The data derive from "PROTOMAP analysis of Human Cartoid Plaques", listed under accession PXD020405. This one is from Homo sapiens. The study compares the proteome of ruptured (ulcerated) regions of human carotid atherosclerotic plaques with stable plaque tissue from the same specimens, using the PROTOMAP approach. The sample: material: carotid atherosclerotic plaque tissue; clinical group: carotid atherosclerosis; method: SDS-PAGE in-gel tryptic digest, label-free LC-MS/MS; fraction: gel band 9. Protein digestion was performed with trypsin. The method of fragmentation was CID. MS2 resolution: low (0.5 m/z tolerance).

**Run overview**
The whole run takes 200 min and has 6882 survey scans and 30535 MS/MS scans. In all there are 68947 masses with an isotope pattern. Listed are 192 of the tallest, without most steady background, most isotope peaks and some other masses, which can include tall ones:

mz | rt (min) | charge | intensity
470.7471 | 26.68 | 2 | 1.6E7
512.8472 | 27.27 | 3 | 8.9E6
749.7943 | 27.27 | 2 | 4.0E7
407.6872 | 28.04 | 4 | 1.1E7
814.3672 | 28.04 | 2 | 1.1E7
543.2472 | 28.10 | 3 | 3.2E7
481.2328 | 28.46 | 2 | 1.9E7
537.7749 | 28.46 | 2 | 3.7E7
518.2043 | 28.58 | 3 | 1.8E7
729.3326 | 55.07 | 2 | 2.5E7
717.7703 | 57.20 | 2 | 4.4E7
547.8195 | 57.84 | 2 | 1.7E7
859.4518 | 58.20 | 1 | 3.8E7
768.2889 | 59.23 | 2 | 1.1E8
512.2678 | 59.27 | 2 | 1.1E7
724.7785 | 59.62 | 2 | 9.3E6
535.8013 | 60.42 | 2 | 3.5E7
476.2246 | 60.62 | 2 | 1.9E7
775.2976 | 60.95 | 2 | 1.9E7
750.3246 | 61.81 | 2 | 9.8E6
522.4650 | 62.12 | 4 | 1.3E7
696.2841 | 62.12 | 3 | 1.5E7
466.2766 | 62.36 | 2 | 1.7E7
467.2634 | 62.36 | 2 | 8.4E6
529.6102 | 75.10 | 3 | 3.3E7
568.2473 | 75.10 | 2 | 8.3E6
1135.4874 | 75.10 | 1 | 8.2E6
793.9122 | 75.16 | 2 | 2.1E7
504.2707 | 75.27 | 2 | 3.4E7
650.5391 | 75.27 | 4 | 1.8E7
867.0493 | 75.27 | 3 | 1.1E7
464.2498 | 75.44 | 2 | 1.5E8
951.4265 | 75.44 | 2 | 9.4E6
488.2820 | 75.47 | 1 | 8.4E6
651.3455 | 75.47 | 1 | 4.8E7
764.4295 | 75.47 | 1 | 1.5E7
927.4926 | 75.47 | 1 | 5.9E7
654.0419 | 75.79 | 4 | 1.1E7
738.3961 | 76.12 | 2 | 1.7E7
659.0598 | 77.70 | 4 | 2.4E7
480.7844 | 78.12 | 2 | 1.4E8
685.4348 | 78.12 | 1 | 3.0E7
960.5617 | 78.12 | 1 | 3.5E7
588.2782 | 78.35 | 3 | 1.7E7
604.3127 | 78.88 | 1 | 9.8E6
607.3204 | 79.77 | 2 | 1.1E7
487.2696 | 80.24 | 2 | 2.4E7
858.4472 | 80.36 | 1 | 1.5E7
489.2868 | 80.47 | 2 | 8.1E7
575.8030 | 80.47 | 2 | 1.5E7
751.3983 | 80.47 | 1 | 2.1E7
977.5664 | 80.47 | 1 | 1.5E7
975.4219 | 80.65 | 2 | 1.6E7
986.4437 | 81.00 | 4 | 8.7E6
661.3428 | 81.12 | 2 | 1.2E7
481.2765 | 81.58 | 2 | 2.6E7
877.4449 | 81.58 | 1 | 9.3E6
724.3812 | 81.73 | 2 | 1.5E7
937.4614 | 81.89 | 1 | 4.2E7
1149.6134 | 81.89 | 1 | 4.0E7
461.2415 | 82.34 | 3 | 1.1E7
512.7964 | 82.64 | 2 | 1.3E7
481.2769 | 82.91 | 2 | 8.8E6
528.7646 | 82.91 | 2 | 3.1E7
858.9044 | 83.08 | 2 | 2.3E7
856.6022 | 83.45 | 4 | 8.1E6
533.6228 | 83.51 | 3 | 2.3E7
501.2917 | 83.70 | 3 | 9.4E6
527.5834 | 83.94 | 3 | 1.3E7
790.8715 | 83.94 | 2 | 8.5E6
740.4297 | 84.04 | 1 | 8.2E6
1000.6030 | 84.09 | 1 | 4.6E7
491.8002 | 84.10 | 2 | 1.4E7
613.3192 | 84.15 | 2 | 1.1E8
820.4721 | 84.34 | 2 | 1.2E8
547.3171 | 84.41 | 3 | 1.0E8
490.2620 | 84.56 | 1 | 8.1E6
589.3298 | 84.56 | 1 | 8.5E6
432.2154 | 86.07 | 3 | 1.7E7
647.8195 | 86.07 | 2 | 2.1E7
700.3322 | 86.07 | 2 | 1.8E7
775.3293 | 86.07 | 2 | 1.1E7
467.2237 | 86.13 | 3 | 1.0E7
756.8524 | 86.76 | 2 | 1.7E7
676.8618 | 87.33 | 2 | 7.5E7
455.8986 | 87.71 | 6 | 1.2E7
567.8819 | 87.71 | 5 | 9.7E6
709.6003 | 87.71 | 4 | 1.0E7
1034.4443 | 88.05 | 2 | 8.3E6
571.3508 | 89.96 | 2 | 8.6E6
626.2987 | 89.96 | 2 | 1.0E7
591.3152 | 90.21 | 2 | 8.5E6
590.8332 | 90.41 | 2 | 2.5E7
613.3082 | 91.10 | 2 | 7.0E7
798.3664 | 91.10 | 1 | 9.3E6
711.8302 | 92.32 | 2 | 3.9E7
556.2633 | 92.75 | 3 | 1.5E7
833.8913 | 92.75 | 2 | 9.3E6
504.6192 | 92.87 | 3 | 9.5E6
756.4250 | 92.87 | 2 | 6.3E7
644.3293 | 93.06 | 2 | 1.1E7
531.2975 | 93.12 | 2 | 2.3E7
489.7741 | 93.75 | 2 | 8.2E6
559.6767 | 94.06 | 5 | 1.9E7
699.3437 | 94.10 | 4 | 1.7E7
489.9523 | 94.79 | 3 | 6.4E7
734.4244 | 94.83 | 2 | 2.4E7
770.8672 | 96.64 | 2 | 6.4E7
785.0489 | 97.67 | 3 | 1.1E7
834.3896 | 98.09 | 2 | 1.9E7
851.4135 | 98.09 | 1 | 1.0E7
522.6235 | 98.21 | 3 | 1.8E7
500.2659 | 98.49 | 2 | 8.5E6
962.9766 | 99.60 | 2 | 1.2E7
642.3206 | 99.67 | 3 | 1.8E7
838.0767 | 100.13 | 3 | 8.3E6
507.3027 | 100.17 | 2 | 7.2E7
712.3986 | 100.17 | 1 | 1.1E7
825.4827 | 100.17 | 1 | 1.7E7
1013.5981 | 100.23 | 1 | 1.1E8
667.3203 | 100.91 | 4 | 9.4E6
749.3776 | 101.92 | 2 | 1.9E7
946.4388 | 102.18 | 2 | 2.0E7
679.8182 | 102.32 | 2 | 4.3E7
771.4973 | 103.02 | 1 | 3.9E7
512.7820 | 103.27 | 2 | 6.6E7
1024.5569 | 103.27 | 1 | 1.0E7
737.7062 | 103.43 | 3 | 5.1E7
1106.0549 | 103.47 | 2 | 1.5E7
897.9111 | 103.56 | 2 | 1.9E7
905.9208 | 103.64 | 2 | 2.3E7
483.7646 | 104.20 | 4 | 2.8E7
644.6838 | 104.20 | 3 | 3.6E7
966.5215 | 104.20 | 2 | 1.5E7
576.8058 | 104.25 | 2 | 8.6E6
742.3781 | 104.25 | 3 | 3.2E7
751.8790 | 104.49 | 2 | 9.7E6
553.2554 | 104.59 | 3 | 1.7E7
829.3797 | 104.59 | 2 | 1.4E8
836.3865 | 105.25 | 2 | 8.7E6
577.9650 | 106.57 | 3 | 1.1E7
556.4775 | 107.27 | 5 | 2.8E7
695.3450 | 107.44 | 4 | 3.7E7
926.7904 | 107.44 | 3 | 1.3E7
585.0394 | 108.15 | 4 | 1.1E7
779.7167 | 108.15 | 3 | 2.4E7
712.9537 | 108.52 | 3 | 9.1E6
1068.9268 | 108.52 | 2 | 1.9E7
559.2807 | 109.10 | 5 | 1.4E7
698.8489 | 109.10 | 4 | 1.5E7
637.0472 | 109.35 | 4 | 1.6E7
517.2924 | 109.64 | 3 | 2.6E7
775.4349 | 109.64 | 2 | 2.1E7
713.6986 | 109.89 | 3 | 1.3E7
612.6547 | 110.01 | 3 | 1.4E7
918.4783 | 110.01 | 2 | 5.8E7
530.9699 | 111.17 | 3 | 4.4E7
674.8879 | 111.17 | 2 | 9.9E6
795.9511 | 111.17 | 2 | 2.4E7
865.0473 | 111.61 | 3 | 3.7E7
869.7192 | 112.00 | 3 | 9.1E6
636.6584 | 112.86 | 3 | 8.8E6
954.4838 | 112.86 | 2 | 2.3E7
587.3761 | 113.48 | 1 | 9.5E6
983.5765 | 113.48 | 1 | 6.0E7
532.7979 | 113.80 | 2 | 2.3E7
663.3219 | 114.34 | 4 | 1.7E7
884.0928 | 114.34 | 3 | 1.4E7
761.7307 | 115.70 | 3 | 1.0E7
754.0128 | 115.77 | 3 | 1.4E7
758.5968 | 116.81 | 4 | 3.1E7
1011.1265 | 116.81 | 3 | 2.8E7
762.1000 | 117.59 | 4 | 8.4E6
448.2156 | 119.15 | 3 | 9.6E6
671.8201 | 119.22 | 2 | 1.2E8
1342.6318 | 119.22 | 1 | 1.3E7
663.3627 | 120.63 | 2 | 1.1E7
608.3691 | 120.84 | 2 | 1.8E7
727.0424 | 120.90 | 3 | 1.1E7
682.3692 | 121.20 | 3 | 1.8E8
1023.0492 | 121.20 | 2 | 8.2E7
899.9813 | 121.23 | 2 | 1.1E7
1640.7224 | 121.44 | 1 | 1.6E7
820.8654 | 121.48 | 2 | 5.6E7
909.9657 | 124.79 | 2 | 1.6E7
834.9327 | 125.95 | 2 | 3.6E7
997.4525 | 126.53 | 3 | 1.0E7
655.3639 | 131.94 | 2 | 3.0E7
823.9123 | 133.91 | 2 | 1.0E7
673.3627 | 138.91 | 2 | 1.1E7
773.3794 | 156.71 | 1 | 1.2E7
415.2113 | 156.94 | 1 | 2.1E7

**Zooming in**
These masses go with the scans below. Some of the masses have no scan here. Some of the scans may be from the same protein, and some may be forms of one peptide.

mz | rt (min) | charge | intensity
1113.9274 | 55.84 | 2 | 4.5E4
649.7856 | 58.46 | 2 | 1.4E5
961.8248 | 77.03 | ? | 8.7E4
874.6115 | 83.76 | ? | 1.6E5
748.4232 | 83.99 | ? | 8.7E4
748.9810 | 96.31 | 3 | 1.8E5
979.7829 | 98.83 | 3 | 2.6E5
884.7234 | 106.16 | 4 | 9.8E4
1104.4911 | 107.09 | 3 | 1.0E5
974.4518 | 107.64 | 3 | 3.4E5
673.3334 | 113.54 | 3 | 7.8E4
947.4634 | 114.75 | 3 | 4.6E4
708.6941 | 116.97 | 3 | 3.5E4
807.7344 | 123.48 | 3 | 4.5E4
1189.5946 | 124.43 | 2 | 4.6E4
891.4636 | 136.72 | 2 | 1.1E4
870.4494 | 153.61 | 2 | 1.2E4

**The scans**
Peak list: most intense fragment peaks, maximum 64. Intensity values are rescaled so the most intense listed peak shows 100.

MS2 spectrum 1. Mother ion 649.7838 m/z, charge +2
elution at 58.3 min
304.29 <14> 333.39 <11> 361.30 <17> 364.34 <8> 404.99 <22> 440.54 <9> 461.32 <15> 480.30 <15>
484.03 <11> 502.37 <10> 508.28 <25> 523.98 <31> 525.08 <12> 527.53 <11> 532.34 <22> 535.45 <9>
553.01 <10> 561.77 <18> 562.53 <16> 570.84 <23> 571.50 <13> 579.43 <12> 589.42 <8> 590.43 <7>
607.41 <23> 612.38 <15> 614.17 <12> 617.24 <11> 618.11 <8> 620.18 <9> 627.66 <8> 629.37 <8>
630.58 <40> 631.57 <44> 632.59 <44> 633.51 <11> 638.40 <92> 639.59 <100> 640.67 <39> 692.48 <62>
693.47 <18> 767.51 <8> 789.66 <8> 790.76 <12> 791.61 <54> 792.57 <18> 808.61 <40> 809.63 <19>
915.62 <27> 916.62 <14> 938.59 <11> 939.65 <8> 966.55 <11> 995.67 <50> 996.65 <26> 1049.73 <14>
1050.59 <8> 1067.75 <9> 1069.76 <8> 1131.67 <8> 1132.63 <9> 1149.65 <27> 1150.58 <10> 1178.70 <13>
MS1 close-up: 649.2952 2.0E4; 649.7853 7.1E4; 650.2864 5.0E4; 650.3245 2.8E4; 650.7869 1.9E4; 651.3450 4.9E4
Possible identities: {"C(pam)EGFVC(cam)AQTGR": "probable, 90%"}
Source protein: Complement component C8 beta chain (C8B, P07358)
Fragment assignments: b2 (304.29), y3 (333.39), b3 (361.30), y4 (461.32), a4 (480.30), b4 (508.28), y5 (532.34), b5-H2O (589.42), b5 (607.41), y6 (692.48), y6 iso1 (693.47), b6 (767.51), y7 (791.61), y7 iso1 (792.57), y8 (938.59), y8 iso1 (939.65), b8 (966.55), y9 (995.67), y9 iso1 (996.65), b9 (1067.75)

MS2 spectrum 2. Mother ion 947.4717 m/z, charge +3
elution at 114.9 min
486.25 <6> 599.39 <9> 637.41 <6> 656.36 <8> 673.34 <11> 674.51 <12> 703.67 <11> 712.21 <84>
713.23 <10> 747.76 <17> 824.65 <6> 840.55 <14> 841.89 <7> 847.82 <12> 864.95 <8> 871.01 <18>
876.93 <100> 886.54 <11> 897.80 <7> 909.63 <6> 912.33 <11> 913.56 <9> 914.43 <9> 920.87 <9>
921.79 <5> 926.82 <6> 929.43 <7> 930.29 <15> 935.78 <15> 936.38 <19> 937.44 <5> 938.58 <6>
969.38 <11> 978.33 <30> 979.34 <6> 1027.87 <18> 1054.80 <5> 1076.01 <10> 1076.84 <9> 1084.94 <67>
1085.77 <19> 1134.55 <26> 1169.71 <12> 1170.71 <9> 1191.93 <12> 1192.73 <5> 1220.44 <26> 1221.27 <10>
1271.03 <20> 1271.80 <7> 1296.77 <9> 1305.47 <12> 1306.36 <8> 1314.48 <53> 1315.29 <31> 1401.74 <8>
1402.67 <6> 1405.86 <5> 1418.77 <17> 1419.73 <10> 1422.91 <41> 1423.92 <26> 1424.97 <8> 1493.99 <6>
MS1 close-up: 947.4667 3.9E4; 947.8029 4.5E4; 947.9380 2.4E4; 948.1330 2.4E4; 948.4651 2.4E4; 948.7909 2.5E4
Possible identities: {"C(cam)SRAVEGSGLTRAALVSPGPSGVEED(-h2o)TR": "outside chance, 15%", "C(cam)SRAVEGSGLTRAALVSPGPSGVEEDT(-h2o)R": "outside chance, 10%", "C(cam)SRAVEGSGLTRAALVSPGPSGVEE(-h2o)DTR": "outside chance, 5%"}
Source protein: Isoform 1 of Adhesion G protein-coupled receptor A1 (ADGRA1, Q86SQ6-1), if the peptide is right
Fragment assignments (best match): y9 2+ (486.25), b13 2+ (673.34), y18 2+ (912.33), b19 2+ (935.78), y19 2+ (969.38), b21 2+ (1027.87), y23 2+ (1134.55)

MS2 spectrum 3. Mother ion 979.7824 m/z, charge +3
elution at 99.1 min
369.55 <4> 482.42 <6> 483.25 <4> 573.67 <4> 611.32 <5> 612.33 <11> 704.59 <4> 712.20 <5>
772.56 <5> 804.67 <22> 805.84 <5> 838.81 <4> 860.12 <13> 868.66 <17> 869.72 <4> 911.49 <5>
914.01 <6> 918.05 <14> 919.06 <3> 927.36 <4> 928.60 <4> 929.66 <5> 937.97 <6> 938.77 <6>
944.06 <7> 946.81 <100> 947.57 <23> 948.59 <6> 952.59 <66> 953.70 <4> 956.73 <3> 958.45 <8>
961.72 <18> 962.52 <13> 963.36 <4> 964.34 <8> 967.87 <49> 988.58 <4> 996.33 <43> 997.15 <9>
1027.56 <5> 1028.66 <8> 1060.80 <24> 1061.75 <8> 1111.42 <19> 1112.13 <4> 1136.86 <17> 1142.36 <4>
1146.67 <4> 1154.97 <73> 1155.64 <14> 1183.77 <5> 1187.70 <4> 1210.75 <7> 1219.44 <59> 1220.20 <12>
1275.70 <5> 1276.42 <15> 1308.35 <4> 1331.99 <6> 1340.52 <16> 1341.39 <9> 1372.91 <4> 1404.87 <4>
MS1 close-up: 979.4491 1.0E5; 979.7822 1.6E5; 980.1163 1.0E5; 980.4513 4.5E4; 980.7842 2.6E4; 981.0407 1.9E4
Possible identities: {"QEELESTEVGVQ(deam)GGAFEGTHM(ox)GPFVER": "favoured, 75%"}
Source protein: EH domain-containing protein 2 (EHD2, Q9NZN4), if the peptide is right
Fragment assignments: b5-H2O (611.32), b5-NH3 (612.33), y15 2+ (804.67), y16-H2O 2+ (860.12), y16 2+ (868.66), y18 2+ (946.81), y8 (988.58), y19 2+ (996.33), y20 2+ (1060.80), y21 2+ (1111.42), y22 2+ (1154.97), y23 2+ (1219.44), y11 (1275.70), y24 2+ (1276.42), y25 2+ (1340.52)

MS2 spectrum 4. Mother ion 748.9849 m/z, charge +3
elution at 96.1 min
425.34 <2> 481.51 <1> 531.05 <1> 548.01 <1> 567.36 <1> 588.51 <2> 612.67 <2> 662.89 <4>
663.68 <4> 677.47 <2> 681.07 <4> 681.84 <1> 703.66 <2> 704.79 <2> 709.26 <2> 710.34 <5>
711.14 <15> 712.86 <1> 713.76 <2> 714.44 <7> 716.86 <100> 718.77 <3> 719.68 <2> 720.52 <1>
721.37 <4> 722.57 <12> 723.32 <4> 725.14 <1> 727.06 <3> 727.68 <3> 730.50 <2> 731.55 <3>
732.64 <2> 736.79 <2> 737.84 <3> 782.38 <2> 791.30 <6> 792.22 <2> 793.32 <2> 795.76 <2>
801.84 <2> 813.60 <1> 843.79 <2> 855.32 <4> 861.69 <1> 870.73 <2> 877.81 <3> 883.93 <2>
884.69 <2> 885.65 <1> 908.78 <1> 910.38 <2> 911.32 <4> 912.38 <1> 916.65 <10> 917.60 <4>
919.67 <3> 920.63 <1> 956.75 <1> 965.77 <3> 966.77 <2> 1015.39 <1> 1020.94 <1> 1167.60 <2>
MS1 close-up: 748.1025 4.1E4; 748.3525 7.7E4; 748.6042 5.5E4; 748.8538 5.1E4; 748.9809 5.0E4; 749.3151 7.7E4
Possible identities: unidentified

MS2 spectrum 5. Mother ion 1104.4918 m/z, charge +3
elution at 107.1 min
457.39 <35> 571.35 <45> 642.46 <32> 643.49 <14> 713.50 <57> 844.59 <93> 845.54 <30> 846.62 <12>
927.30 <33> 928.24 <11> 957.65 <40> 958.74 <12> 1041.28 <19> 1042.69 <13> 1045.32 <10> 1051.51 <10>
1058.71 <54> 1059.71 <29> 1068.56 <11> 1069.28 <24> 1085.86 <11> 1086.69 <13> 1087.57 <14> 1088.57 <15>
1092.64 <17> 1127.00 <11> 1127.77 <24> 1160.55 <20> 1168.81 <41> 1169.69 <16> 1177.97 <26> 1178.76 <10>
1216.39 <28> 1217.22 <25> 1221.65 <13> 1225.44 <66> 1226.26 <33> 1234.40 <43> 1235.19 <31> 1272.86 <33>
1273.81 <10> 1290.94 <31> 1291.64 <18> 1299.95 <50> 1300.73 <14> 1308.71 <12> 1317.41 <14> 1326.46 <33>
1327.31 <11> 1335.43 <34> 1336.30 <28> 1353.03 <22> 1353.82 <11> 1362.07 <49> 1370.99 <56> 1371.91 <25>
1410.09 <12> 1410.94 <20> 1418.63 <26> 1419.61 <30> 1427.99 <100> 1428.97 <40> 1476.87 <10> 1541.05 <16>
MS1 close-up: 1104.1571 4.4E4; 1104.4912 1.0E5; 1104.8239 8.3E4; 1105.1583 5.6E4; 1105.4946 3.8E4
Possible identities: {"DLDGTC(cam)SLHTTASTLDDDGN(deam)YTIMAANPQGR": "favoured, 70%", "DLDGTC(cam)SLHTTASTLDDDGNYTIMAANPQGR picked at isotope +1": "outside chance, 5%"}
Source protein: Palladin (PALLD, Q8WX93), if the peptide is right
Fragment assignments (best match): y4 (457.39), y5 (571.35), y6 (642.46), y6 iso1 (643.49), y7 (713.50), y8 (844.59), y8 iso1 (845.54), y9 (957.65), y9 iso1 (958.74), y10 (1058.71), y10 iso1 (1059.71), b21 2+ (1127.77), b22 2+ (1177.97), y11 (1221.65), b24 2+ (1299.95), b26 2+ (1370.99), b27 2+ (1427.99), b28 2+ (1476.87), b29 2+ (1541.05)

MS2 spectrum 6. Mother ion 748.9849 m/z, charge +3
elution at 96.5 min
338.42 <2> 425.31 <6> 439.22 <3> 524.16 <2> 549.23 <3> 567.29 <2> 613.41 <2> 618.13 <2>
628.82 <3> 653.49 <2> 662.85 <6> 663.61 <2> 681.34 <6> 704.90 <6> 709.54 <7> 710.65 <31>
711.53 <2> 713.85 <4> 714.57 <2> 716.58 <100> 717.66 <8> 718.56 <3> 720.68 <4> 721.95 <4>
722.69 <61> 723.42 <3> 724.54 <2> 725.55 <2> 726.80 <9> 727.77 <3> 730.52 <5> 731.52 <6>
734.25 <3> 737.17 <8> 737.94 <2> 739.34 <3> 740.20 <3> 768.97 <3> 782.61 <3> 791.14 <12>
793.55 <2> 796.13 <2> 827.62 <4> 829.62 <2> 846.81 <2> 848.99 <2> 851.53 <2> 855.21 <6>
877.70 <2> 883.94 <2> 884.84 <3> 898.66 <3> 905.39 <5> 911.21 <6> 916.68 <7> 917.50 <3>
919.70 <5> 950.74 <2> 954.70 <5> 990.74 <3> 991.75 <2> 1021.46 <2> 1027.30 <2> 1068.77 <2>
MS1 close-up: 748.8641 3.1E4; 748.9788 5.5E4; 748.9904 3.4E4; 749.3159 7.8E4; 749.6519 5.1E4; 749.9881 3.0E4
Possible identities: {"C(cam)DC(cam)IC(cam)PVGSQGLAC(pam)EVSYR": "outside chance, 35%"}
Source protein: Complement component C8 beta chain (C8B, P07358), if the peptide is right
Fragment assignments: y3 (425.31), b4 (549.23), y5 (653.49), y13 2+ (720.68), y14 2+ (768.97), y6 (827.62), y7 (898.66), b7 (905.39), y9 (1068.77)

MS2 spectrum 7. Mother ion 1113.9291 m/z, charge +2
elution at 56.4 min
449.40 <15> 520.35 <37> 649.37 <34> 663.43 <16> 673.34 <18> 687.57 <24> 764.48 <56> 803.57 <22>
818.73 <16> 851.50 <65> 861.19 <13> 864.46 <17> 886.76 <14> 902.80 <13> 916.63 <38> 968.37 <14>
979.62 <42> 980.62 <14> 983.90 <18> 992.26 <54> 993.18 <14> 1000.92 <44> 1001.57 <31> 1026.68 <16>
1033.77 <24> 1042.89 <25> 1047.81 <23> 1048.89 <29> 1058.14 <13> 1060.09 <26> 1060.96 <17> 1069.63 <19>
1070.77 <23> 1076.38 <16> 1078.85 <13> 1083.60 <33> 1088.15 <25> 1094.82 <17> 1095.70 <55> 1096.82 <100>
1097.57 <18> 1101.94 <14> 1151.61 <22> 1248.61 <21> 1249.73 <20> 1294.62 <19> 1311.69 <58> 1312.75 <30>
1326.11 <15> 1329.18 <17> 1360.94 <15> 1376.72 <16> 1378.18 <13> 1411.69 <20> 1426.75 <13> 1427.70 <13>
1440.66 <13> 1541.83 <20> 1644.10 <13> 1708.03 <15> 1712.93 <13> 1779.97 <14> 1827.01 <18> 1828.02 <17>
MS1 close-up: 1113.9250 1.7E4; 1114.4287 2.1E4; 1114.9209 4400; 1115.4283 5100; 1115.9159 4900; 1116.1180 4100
Possible identities: unassigned

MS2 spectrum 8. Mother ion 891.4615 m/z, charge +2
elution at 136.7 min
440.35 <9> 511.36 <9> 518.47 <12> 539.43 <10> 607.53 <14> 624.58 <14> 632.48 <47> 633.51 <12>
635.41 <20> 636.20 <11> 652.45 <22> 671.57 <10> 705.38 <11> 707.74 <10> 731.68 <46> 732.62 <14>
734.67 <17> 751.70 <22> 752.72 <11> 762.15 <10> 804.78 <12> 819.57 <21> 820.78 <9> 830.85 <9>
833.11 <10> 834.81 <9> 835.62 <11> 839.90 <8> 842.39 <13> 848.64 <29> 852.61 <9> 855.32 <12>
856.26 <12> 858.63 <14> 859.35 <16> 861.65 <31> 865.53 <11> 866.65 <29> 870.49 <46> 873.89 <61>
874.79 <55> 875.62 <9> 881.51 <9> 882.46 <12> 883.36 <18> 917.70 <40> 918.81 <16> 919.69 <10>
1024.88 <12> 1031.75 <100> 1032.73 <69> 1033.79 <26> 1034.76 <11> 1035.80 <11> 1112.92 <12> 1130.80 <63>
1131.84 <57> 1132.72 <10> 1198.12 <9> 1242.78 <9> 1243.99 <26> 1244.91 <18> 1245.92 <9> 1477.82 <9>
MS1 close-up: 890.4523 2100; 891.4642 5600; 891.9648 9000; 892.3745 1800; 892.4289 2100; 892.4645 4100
Possible identities: {"VND(-h2o)DIIVNWVNETLR": "uncertain, 45%", "VNDD(-h2o)IIVNWVNETLR": "uncertain, 45%"}
Source protein: Plastin-2 (LCP1, P13796)
Fragment assignments (best match): a5 (511.36), y4 (518.47), b5 (539.43), a6 (624.58), y5 (632.48), y5 iso1 (633.51), b6-NH3 (635.41), b6 (652.45), y6 (731.68), y6 iso1 (732.62), b7 (751.70), b7 iso1 (752.72), y14 2+ (842.39), b8-NH3 (848.64), b8 (865.53), y7 (917.70), y7 iso1 (918.81), y8 (1031.75), y8 iso1 (1032.73), y9 (1130.80), y9 iso1 (1131.84), y10 (1243.99), y10 iso1 (1244.91), b13-NH3 (1477.82)

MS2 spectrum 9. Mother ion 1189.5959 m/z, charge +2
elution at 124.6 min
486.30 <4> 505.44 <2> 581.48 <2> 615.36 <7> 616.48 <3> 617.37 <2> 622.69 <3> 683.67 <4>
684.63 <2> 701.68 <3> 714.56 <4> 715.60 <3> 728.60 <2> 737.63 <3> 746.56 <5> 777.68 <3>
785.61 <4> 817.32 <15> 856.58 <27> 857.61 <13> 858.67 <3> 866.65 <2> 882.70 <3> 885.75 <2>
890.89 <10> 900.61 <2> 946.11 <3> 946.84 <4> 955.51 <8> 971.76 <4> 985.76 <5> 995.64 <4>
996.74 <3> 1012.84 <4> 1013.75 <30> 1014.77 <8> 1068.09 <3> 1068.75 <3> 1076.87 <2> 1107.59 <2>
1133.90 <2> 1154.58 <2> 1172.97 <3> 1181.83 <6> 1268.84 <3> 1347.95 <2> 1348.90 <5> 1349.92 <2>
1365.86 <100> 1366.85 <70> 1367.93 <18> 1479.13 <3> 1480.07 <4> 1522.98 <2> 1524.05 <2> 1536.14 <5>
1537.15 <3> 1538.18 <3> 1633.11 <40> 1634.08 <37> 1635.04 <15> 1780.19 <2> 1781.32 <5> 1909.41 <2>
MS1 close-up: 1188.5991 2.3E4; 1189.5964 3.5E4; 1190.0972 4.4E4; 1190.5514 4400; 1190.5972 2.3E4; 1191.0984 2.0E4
Possible identities: {"LLQDEFPGIPSPLDAAVE(me)C(cam)HR": "favoured, 65%", "LLQDEFPGIPSPLDAAVEC(cam)HR(me)": "outside chance, 20%"}
Source protein: Hemopexin (HPX, P02790)
Fragment assignments (best match): b5-H2O (581.48), y4 (615.36), y4 iso1 (616.48), y12 2+ (683.67), y5 (714.56), b6-H2O (728.60), b6 (746.56), y6 (785.61), y15 2+ (817.32), y7 (856.58), y7 iso1 (857.61), b8-H2O (882.70), y16 2+ (890.89), b8 (900.61), y8 (971.76), a9 (985.76), b9-H2O (995.64), y18 2+ (1012.84), b9 (1013.75), b9 iso1 (1014.77), y10 (1181.83), y11 (1268.84), y12-NH3 (1348.90), y12-NH3 iso1 (1349.92), y12 (1365.86), y12 iso1 (1366.85), b14 (1522.98), b14 iso1 (1524.05), y15 (1633.11), y15 iso1 (1634.08), y16 (1780.19)

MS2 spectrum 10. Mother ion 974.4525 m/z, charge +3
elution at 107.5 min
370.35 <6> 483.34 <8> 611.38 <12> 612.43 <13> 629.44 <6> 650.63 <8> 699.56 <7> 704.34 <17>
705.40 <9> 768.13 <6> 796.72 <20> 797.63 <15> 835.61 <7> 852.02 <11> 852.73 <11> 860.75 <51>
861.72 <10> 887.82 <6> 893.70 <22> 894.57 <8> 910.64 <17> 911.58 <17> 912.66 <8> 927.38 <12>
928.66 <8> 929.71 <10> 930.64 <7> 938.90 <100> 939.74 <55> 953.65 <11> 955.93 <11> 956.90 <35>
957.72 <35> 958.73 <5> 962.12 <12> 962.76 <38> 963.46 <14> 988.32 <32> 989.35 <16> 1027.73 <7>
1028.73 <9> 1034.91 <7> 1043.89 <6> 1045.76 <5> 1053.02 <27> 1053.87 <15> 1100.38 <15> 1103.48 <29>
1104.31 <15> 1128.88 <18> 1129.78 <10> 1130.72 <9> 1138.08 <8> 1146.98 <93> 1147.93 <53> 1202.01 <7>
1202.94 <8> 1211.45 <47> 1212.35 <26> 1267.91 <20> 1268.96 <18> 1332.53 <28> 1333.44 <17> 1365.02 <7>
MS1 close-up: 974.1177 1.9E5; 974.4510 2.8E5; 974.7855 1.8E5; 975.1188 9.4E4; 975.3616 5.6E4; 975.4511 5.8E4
Possible identities: {"QEELESTEVGVQ(deam)GGAFEGTHMGPFVER": "favoured, 80%"}
Source protein: EH domain-containing protein 2 (EHD2, Q9NZN4), if the peptide is right
Fragment assignments: y6 (704.34), y6 iso1 (705.40), y14 2+ (768.13), y15 2+ (796.72), y7 (835.61), y16-H2O 2+ (852.02), y16 2+ (860.75), y17 2+ (910.64), y18 2+ (938.90), y19 2+ (988.32), b20-H2O 2+ (1034.91), y20 2+ (1053.02), y21 2+ (1103.48), b22 2+ or y22-H2O 2+ (1138.08), y22 2+ (1146.98), y23 2+ (1211.45), y24 2+ (1267.91), y25 2+ (1332.53), b26-H2O 2+ (1365.02)

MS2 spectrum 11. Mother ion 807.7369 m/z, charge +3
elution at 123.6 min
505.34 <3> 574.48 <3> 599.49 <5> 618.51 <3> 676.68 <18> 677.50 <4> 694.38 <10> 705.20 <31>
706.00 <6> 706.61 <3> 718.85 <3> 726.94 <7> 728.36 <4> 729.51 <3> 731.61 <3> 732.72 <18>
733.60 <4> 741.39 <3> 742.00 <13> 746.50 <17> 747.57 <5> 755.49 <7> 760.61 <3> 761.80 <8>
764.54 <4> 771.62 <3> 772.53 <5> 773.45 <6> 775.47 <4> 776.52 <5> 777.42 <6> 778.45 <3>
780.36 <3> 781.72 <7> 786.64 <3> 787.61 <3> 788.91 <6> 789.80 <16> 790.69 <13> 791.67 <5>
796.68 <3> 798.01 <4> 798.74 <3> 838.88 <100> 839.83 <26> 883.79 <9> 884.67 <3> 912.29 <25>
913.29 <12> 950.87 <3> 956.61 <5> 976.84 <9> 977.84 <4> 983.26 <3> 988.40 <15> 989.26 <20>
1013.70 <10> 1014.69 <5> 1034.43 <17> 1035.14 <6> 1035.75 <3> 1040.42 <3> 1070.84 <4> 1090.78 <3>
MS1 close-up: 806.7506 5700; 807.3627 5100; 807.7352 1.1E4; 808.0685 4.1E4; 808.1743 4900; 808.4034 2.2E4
Possible identities: no peptide assigned

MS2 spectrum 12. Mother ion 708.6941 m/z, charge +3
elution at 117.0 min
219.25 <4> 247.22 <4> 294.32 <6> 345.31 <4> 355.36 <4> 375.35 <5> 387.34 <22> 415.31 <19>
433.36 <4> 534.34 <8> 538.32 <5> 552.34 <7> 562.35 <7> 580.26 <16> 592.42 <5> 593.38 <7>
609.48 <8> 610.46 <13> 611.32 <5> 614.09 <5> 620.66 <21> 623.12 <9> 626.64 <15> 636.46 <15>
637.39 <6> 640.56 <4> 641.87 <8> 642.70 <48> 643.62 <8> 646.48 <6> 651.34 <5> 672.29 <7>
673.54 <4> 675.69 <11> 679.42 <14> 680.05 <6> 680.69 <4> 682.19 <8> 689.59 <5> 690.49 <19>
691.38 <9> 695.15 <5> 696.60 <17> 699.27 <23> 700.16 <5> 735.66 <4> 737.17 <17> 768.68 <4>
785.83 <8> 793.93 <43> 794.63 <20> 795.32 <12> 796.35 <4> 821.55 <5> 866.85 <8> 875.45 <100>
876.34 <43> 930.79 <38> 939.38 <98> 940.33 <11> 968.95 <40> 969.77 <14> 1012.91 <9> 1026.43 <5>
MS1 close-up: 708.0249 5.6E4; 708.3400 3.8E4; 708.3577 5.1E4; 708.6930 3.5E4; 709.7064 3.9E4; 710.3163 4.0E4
Possible identities: {"VFQYIDLHQ(deam)DEFVQTLK": "favoured, 75%", "VFQYIDLHQDEFVQ(deam)TLK": "outside chance, 10%"}
Source protein: Beta-Ala-His dipeptidase (CNDP1, Q96KN2)
Fragment assignments (best match): a2 (219.25), b2 (247.22), b3 (375.35), b4 (538.32), b5 (651.34), y16 3+ (675.69), y11 2+ (680.05), y12 2+ (737.17), y13 2+ (793.93), y14 2+ (875.45), y15 2+ (939.38), y16 2+ (1012.91)

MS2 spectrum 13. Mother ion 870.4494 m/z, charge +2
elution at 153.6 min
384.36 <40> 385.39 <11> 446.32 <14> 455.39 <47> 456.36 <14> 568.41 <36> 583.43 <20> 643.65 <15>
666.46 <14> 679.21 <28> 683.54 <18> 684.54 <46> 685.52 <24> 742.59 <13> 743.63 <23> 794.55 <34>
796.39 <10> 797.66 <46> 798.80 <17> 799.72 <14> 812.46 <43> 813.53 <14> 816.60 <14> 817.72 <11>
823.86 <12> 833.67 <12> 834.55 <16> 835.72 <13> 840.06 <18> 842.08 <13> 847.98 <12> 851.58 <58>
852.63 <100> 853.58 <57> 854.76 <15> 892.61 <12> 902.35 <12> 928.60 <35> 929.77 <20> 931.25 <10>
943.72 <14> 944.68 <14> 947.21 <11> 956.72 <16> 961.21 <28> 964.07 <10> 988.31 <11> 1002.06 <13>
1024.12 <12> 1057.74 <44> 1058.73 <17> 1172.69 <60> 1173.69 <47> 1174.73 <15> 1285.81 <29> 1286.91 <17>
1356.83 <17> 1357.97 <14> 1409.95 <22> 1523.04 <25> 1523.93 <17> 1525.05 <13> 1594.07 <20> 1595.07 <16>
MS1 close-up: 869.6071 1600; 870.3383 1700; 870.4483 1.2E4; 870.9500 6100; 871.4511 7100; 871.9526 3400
Possible identities: {"(fo)-LLEALDEMLTHDIAK": "probable, 90%"}
Source protein: EH domain-containing protein 2 (EHD2, Q9NZN4)
Fragment assignments: b3 (384.36), b3 iso1 (385.39), y4 (446.32), b4 (455.39), b4 iso1 (456.36), b5 (568.41), y5 (583.43), y11 2+ (643.65), y6-H2O or b6-NH3 (666.46), y12 2+ (679.21), b6 (683.54), y6 (684.54), y6 iso1 (685.52), y13 2+ (743.63), b7-H2O (794.55), y7 (797.66), y7 iso1 (798.80), b7 (812.46), b7 iso1 (813.53), y8 (928.60), y8 iso1 (929.77), b8 (943.72), y9 (1057.74), y9 iso1 (1058.73), y10 (1172.69), y10 iso1 (1173.69), y11 (1285.81), y11 iso1 (1286.91), y12 (1356.83), y12 iso1 (1357.97), b12 (1409.95), b14 (1594.07), b14 iso1 (1595.07)

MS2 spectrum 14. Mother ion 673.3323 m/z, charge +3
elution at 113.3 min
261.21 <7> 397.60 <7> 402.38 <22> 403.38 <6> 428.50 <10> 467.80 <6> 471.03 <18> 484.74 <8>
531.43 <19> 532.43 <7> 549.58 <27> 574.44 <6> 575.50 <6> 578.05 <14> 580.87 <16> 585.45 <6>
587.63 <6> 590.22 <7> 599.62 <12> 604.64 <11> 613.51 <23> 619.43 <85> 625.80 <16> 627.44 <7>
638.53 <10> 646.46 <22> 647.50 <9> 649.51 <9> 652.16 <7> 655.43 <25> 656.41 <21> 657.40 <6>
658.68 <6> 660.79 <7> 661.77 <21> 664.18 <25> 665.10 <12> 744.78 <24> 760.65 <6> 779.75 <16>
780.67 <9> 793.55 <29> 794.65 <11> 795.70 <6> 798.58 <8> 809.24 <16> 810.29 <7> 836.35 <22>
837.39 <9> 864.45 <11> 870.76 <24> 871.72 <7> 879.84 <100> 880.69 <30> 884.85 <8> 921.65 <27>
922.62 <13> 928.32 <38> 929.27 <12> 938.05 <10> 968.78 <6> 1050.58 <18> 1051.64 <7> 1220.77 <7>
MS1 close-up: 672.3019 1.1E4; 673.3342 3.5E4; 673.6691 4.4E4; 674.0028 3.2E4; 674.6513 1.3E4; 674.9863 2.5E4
Possible identities: {"YPSLSIHGIEGAFDEPGTK": "secure, 99%"}
Source protein: Beta-Ala-His dipeptidase (CNDP1, Q96KN2)
Fragment assignments: b2 (261.21), y4 (402.38), y4 iso1 (403.38), b8 2+ (428.50), y5 (531.43), y5 iso1 (532.43), b10 2+ (549.58), b11 2+ (578.05), b12-H2O 2+ (604.64), b12 2+ (613.51), y18 3+ (619.43), y6 (646.46), y6 iso1 (647.50), b14 2+ (744.78), y15 2+ (779.75), y7 (793.55), y7 iso1 (794.65), b7 (798.58), b15 2+ (809.24), y16 2+ (836.35), y8 (864.45), y17-H2O 2+ (870.76), y17 2+ (879.84), y9 (921.65), y9 iso1 (922.62), y18 2+ (928.32), b9 (968.78), y10 (1050.58), y10 iso1 (1051.64), y12 (1220.77)

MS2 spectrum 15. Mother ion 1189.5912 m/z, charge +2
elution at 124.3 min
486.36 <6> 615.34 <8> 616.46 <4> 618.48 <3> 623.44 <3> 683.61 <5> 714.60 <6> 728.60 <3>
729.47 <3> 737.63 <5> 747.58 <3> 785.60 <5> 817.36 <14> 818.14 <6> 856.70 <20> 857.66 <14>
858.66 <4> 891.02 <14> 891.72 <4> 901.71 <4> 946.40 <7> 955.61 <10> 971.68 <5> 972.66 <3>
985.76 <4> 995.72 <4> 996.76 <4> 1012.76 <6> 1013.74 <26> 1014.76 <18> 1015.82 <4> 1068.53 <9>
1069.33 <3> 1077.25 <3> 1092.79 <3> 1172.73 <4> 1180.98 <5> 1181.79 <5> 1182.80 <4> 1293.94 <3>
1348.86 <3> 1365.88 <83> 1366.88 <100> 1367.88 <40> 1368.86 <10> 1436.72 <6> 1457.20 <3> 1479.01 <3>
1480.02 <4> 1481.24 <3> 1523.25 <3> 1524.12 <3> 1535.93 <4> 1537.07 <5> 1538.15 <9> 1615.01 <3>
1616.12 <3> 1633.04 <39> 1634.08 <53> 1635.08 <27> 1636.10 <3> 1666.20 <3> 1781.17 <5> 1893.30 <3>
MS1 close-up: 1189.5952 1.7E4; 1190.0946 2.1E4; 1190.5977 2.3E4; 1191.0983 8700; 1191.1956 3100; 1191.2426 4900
Possible identities: {"LLQDEFPGIPSPLDAAVE(me)C(cam)HR": "uncertain, 55%", "LLQDEFPGIPSPLDAAVEC(cam)HR(me)": "outside chance, 30%"}
Source protein: Hemopexin (HPX, P02790)
Fragment assignments (best match): y4 (615.34), y4 iso1 (616.46), y12 2+ (683.61), y5 (714.60), b6-H2O (728.60), b6-NH3 (729.47), y6 (785.60), y15 2+ (817.36), y7 (856.70), y7 iso1 (857.66), y8 (971.68), y8 iso1 (972.66), a9 (985.76), b9-H2O (995.72), b9-NH3 (996.76), y18 2+ (1012.76), b9 (1013.74), b9 iso1 (1014.76), b10-H2O (1092.79), y12-NH3 (1348.86), y12 (1365.88), y13 (1479.01), y13 iso1 (1480.02), y14 (1535.93), y15-H2O (1615.01), y15 (1633.04)

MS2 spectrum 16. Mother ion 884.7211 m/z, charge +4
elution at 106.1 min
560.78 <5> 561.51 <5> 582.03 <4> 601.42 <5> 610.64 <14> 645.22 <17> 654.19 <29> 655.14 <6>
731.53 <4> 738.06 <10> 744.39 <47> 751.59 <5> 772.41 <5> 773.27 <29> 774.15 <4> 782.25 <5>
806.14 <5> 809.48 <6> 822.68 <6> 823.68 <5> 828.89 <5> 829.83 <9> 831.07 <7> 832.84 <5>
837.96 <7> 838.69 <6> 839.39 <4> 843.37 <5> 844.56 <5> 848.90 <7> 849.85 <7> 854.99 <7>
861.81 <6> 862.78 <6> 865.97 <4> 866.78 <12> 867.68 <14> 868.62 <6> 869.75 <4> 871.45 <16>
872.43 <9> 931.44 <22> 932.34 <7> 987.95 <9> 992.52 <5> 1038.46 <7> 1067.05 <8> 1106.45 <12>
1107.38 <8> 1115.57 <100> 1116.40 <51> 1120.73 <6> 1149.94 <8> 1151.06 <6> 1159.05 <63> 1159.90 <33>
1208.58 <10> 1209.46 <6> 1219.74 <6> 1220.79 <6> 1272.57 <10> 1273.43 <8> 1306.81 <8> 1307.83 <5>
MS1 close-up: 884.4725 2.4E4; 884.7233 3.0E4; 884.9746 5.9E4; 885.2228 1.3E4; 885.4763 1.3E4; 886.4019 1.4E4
Possible identities: {"AHSSPASLQLGAVSPGTLTPTGVVSGPAATPTAQ(deam)HLR": "favoured, 65%"}
Source protein: Transcriptional coactivator YAP1 (YAP1, P46937), if the peptide is right
Fragment assignments: b13 2+ or y12 2+ (610.64), b14 2+ or y13 2+ (654.19), y23 3+ (744.39), y24 3+ (773.27), y26 3+ or b18-NH3 2+ (829.83), b18 2+ (837.96), y19 2+ (931.44), y20 2+ or b21 2+ (987.95), b10 (992.52), y22 2+ (1067.05), y23 2+ or b24 2+ (1115.57), b12 (1120.73), y24 2+ or b25 2+ (1159.05), y25 2+ (1208.58), b13 (1219.74), y27 2+ (1272.57), b29 2+ or b14 (1306.81)

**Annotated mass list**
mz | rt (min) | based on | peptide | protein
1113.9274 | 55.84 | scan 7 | no label | -
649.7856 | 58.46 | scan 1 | C(pam)EGFVC(cam)AQTGR | C8B
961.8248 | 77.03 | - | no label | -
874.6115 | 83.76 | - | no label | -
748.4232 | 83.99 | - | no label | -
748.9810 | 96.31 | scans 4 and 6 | C(cam)DC(cam)IC(cam)PVGSQGLAC(pam)EVSYR (only a guess) | C8B, if the peptide is right
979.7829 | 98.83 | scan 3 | QEELESTEVGVQ(deam)GGAFEGTHM(ox)GPFVER (uncertain) | EHD2, if the peptide is right
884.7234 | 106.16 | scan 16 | AHSSPASLQLGAVSPGTLTPTGVVSGPAATPTAQ(deam)HLR (uncertain) | YAP1, if the peptide is right
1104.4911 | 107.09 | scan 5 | DLDGTC(cam)SLHTTASTLDDDGN(deam)YTIMAANPQGR (uncertain) | PALLD, if the peptide is right
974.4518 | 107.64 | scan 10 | QEELESTEVGVQ(deam)GGAFEGTHMGPFVER (uncertain) | EHD2, if the peptide is right
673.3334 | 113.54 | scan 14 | YPSLSIHGIEGAFDEPGTK | CNDP1
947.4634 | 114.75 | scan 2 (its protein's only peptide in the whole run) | C(cam)SRAVEGSGLTRAALVSPGPSGVEED(-h2o)TR (only a guess) | ADGRA1, if the peptide is right (rests on one peptide)
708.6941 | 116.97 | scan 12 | VFQYIDLHQ(deam)DEFVQTLK (site uncertain) | CNDP1
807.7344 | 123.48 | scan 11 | no label | -
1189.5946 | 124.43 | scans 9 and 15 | LLQDEFPGIPSPLDAAVE(me)C(cam)HR (site uncertain) | HPX
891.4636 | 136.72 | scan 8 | VND(-h2o)DIIVNWVNETLR (site uncertain) | LCP1
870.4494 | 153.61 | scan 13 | (fo)-LLEALDEMLTHDIAK | EHD2

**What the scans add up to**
- Scans 12 and 14: 2 peptides of Beta-Ala-His dipeptidase (CNDP1, Q96KN2). These scans cover residues 38-54 and 344-362 of its 507 residues.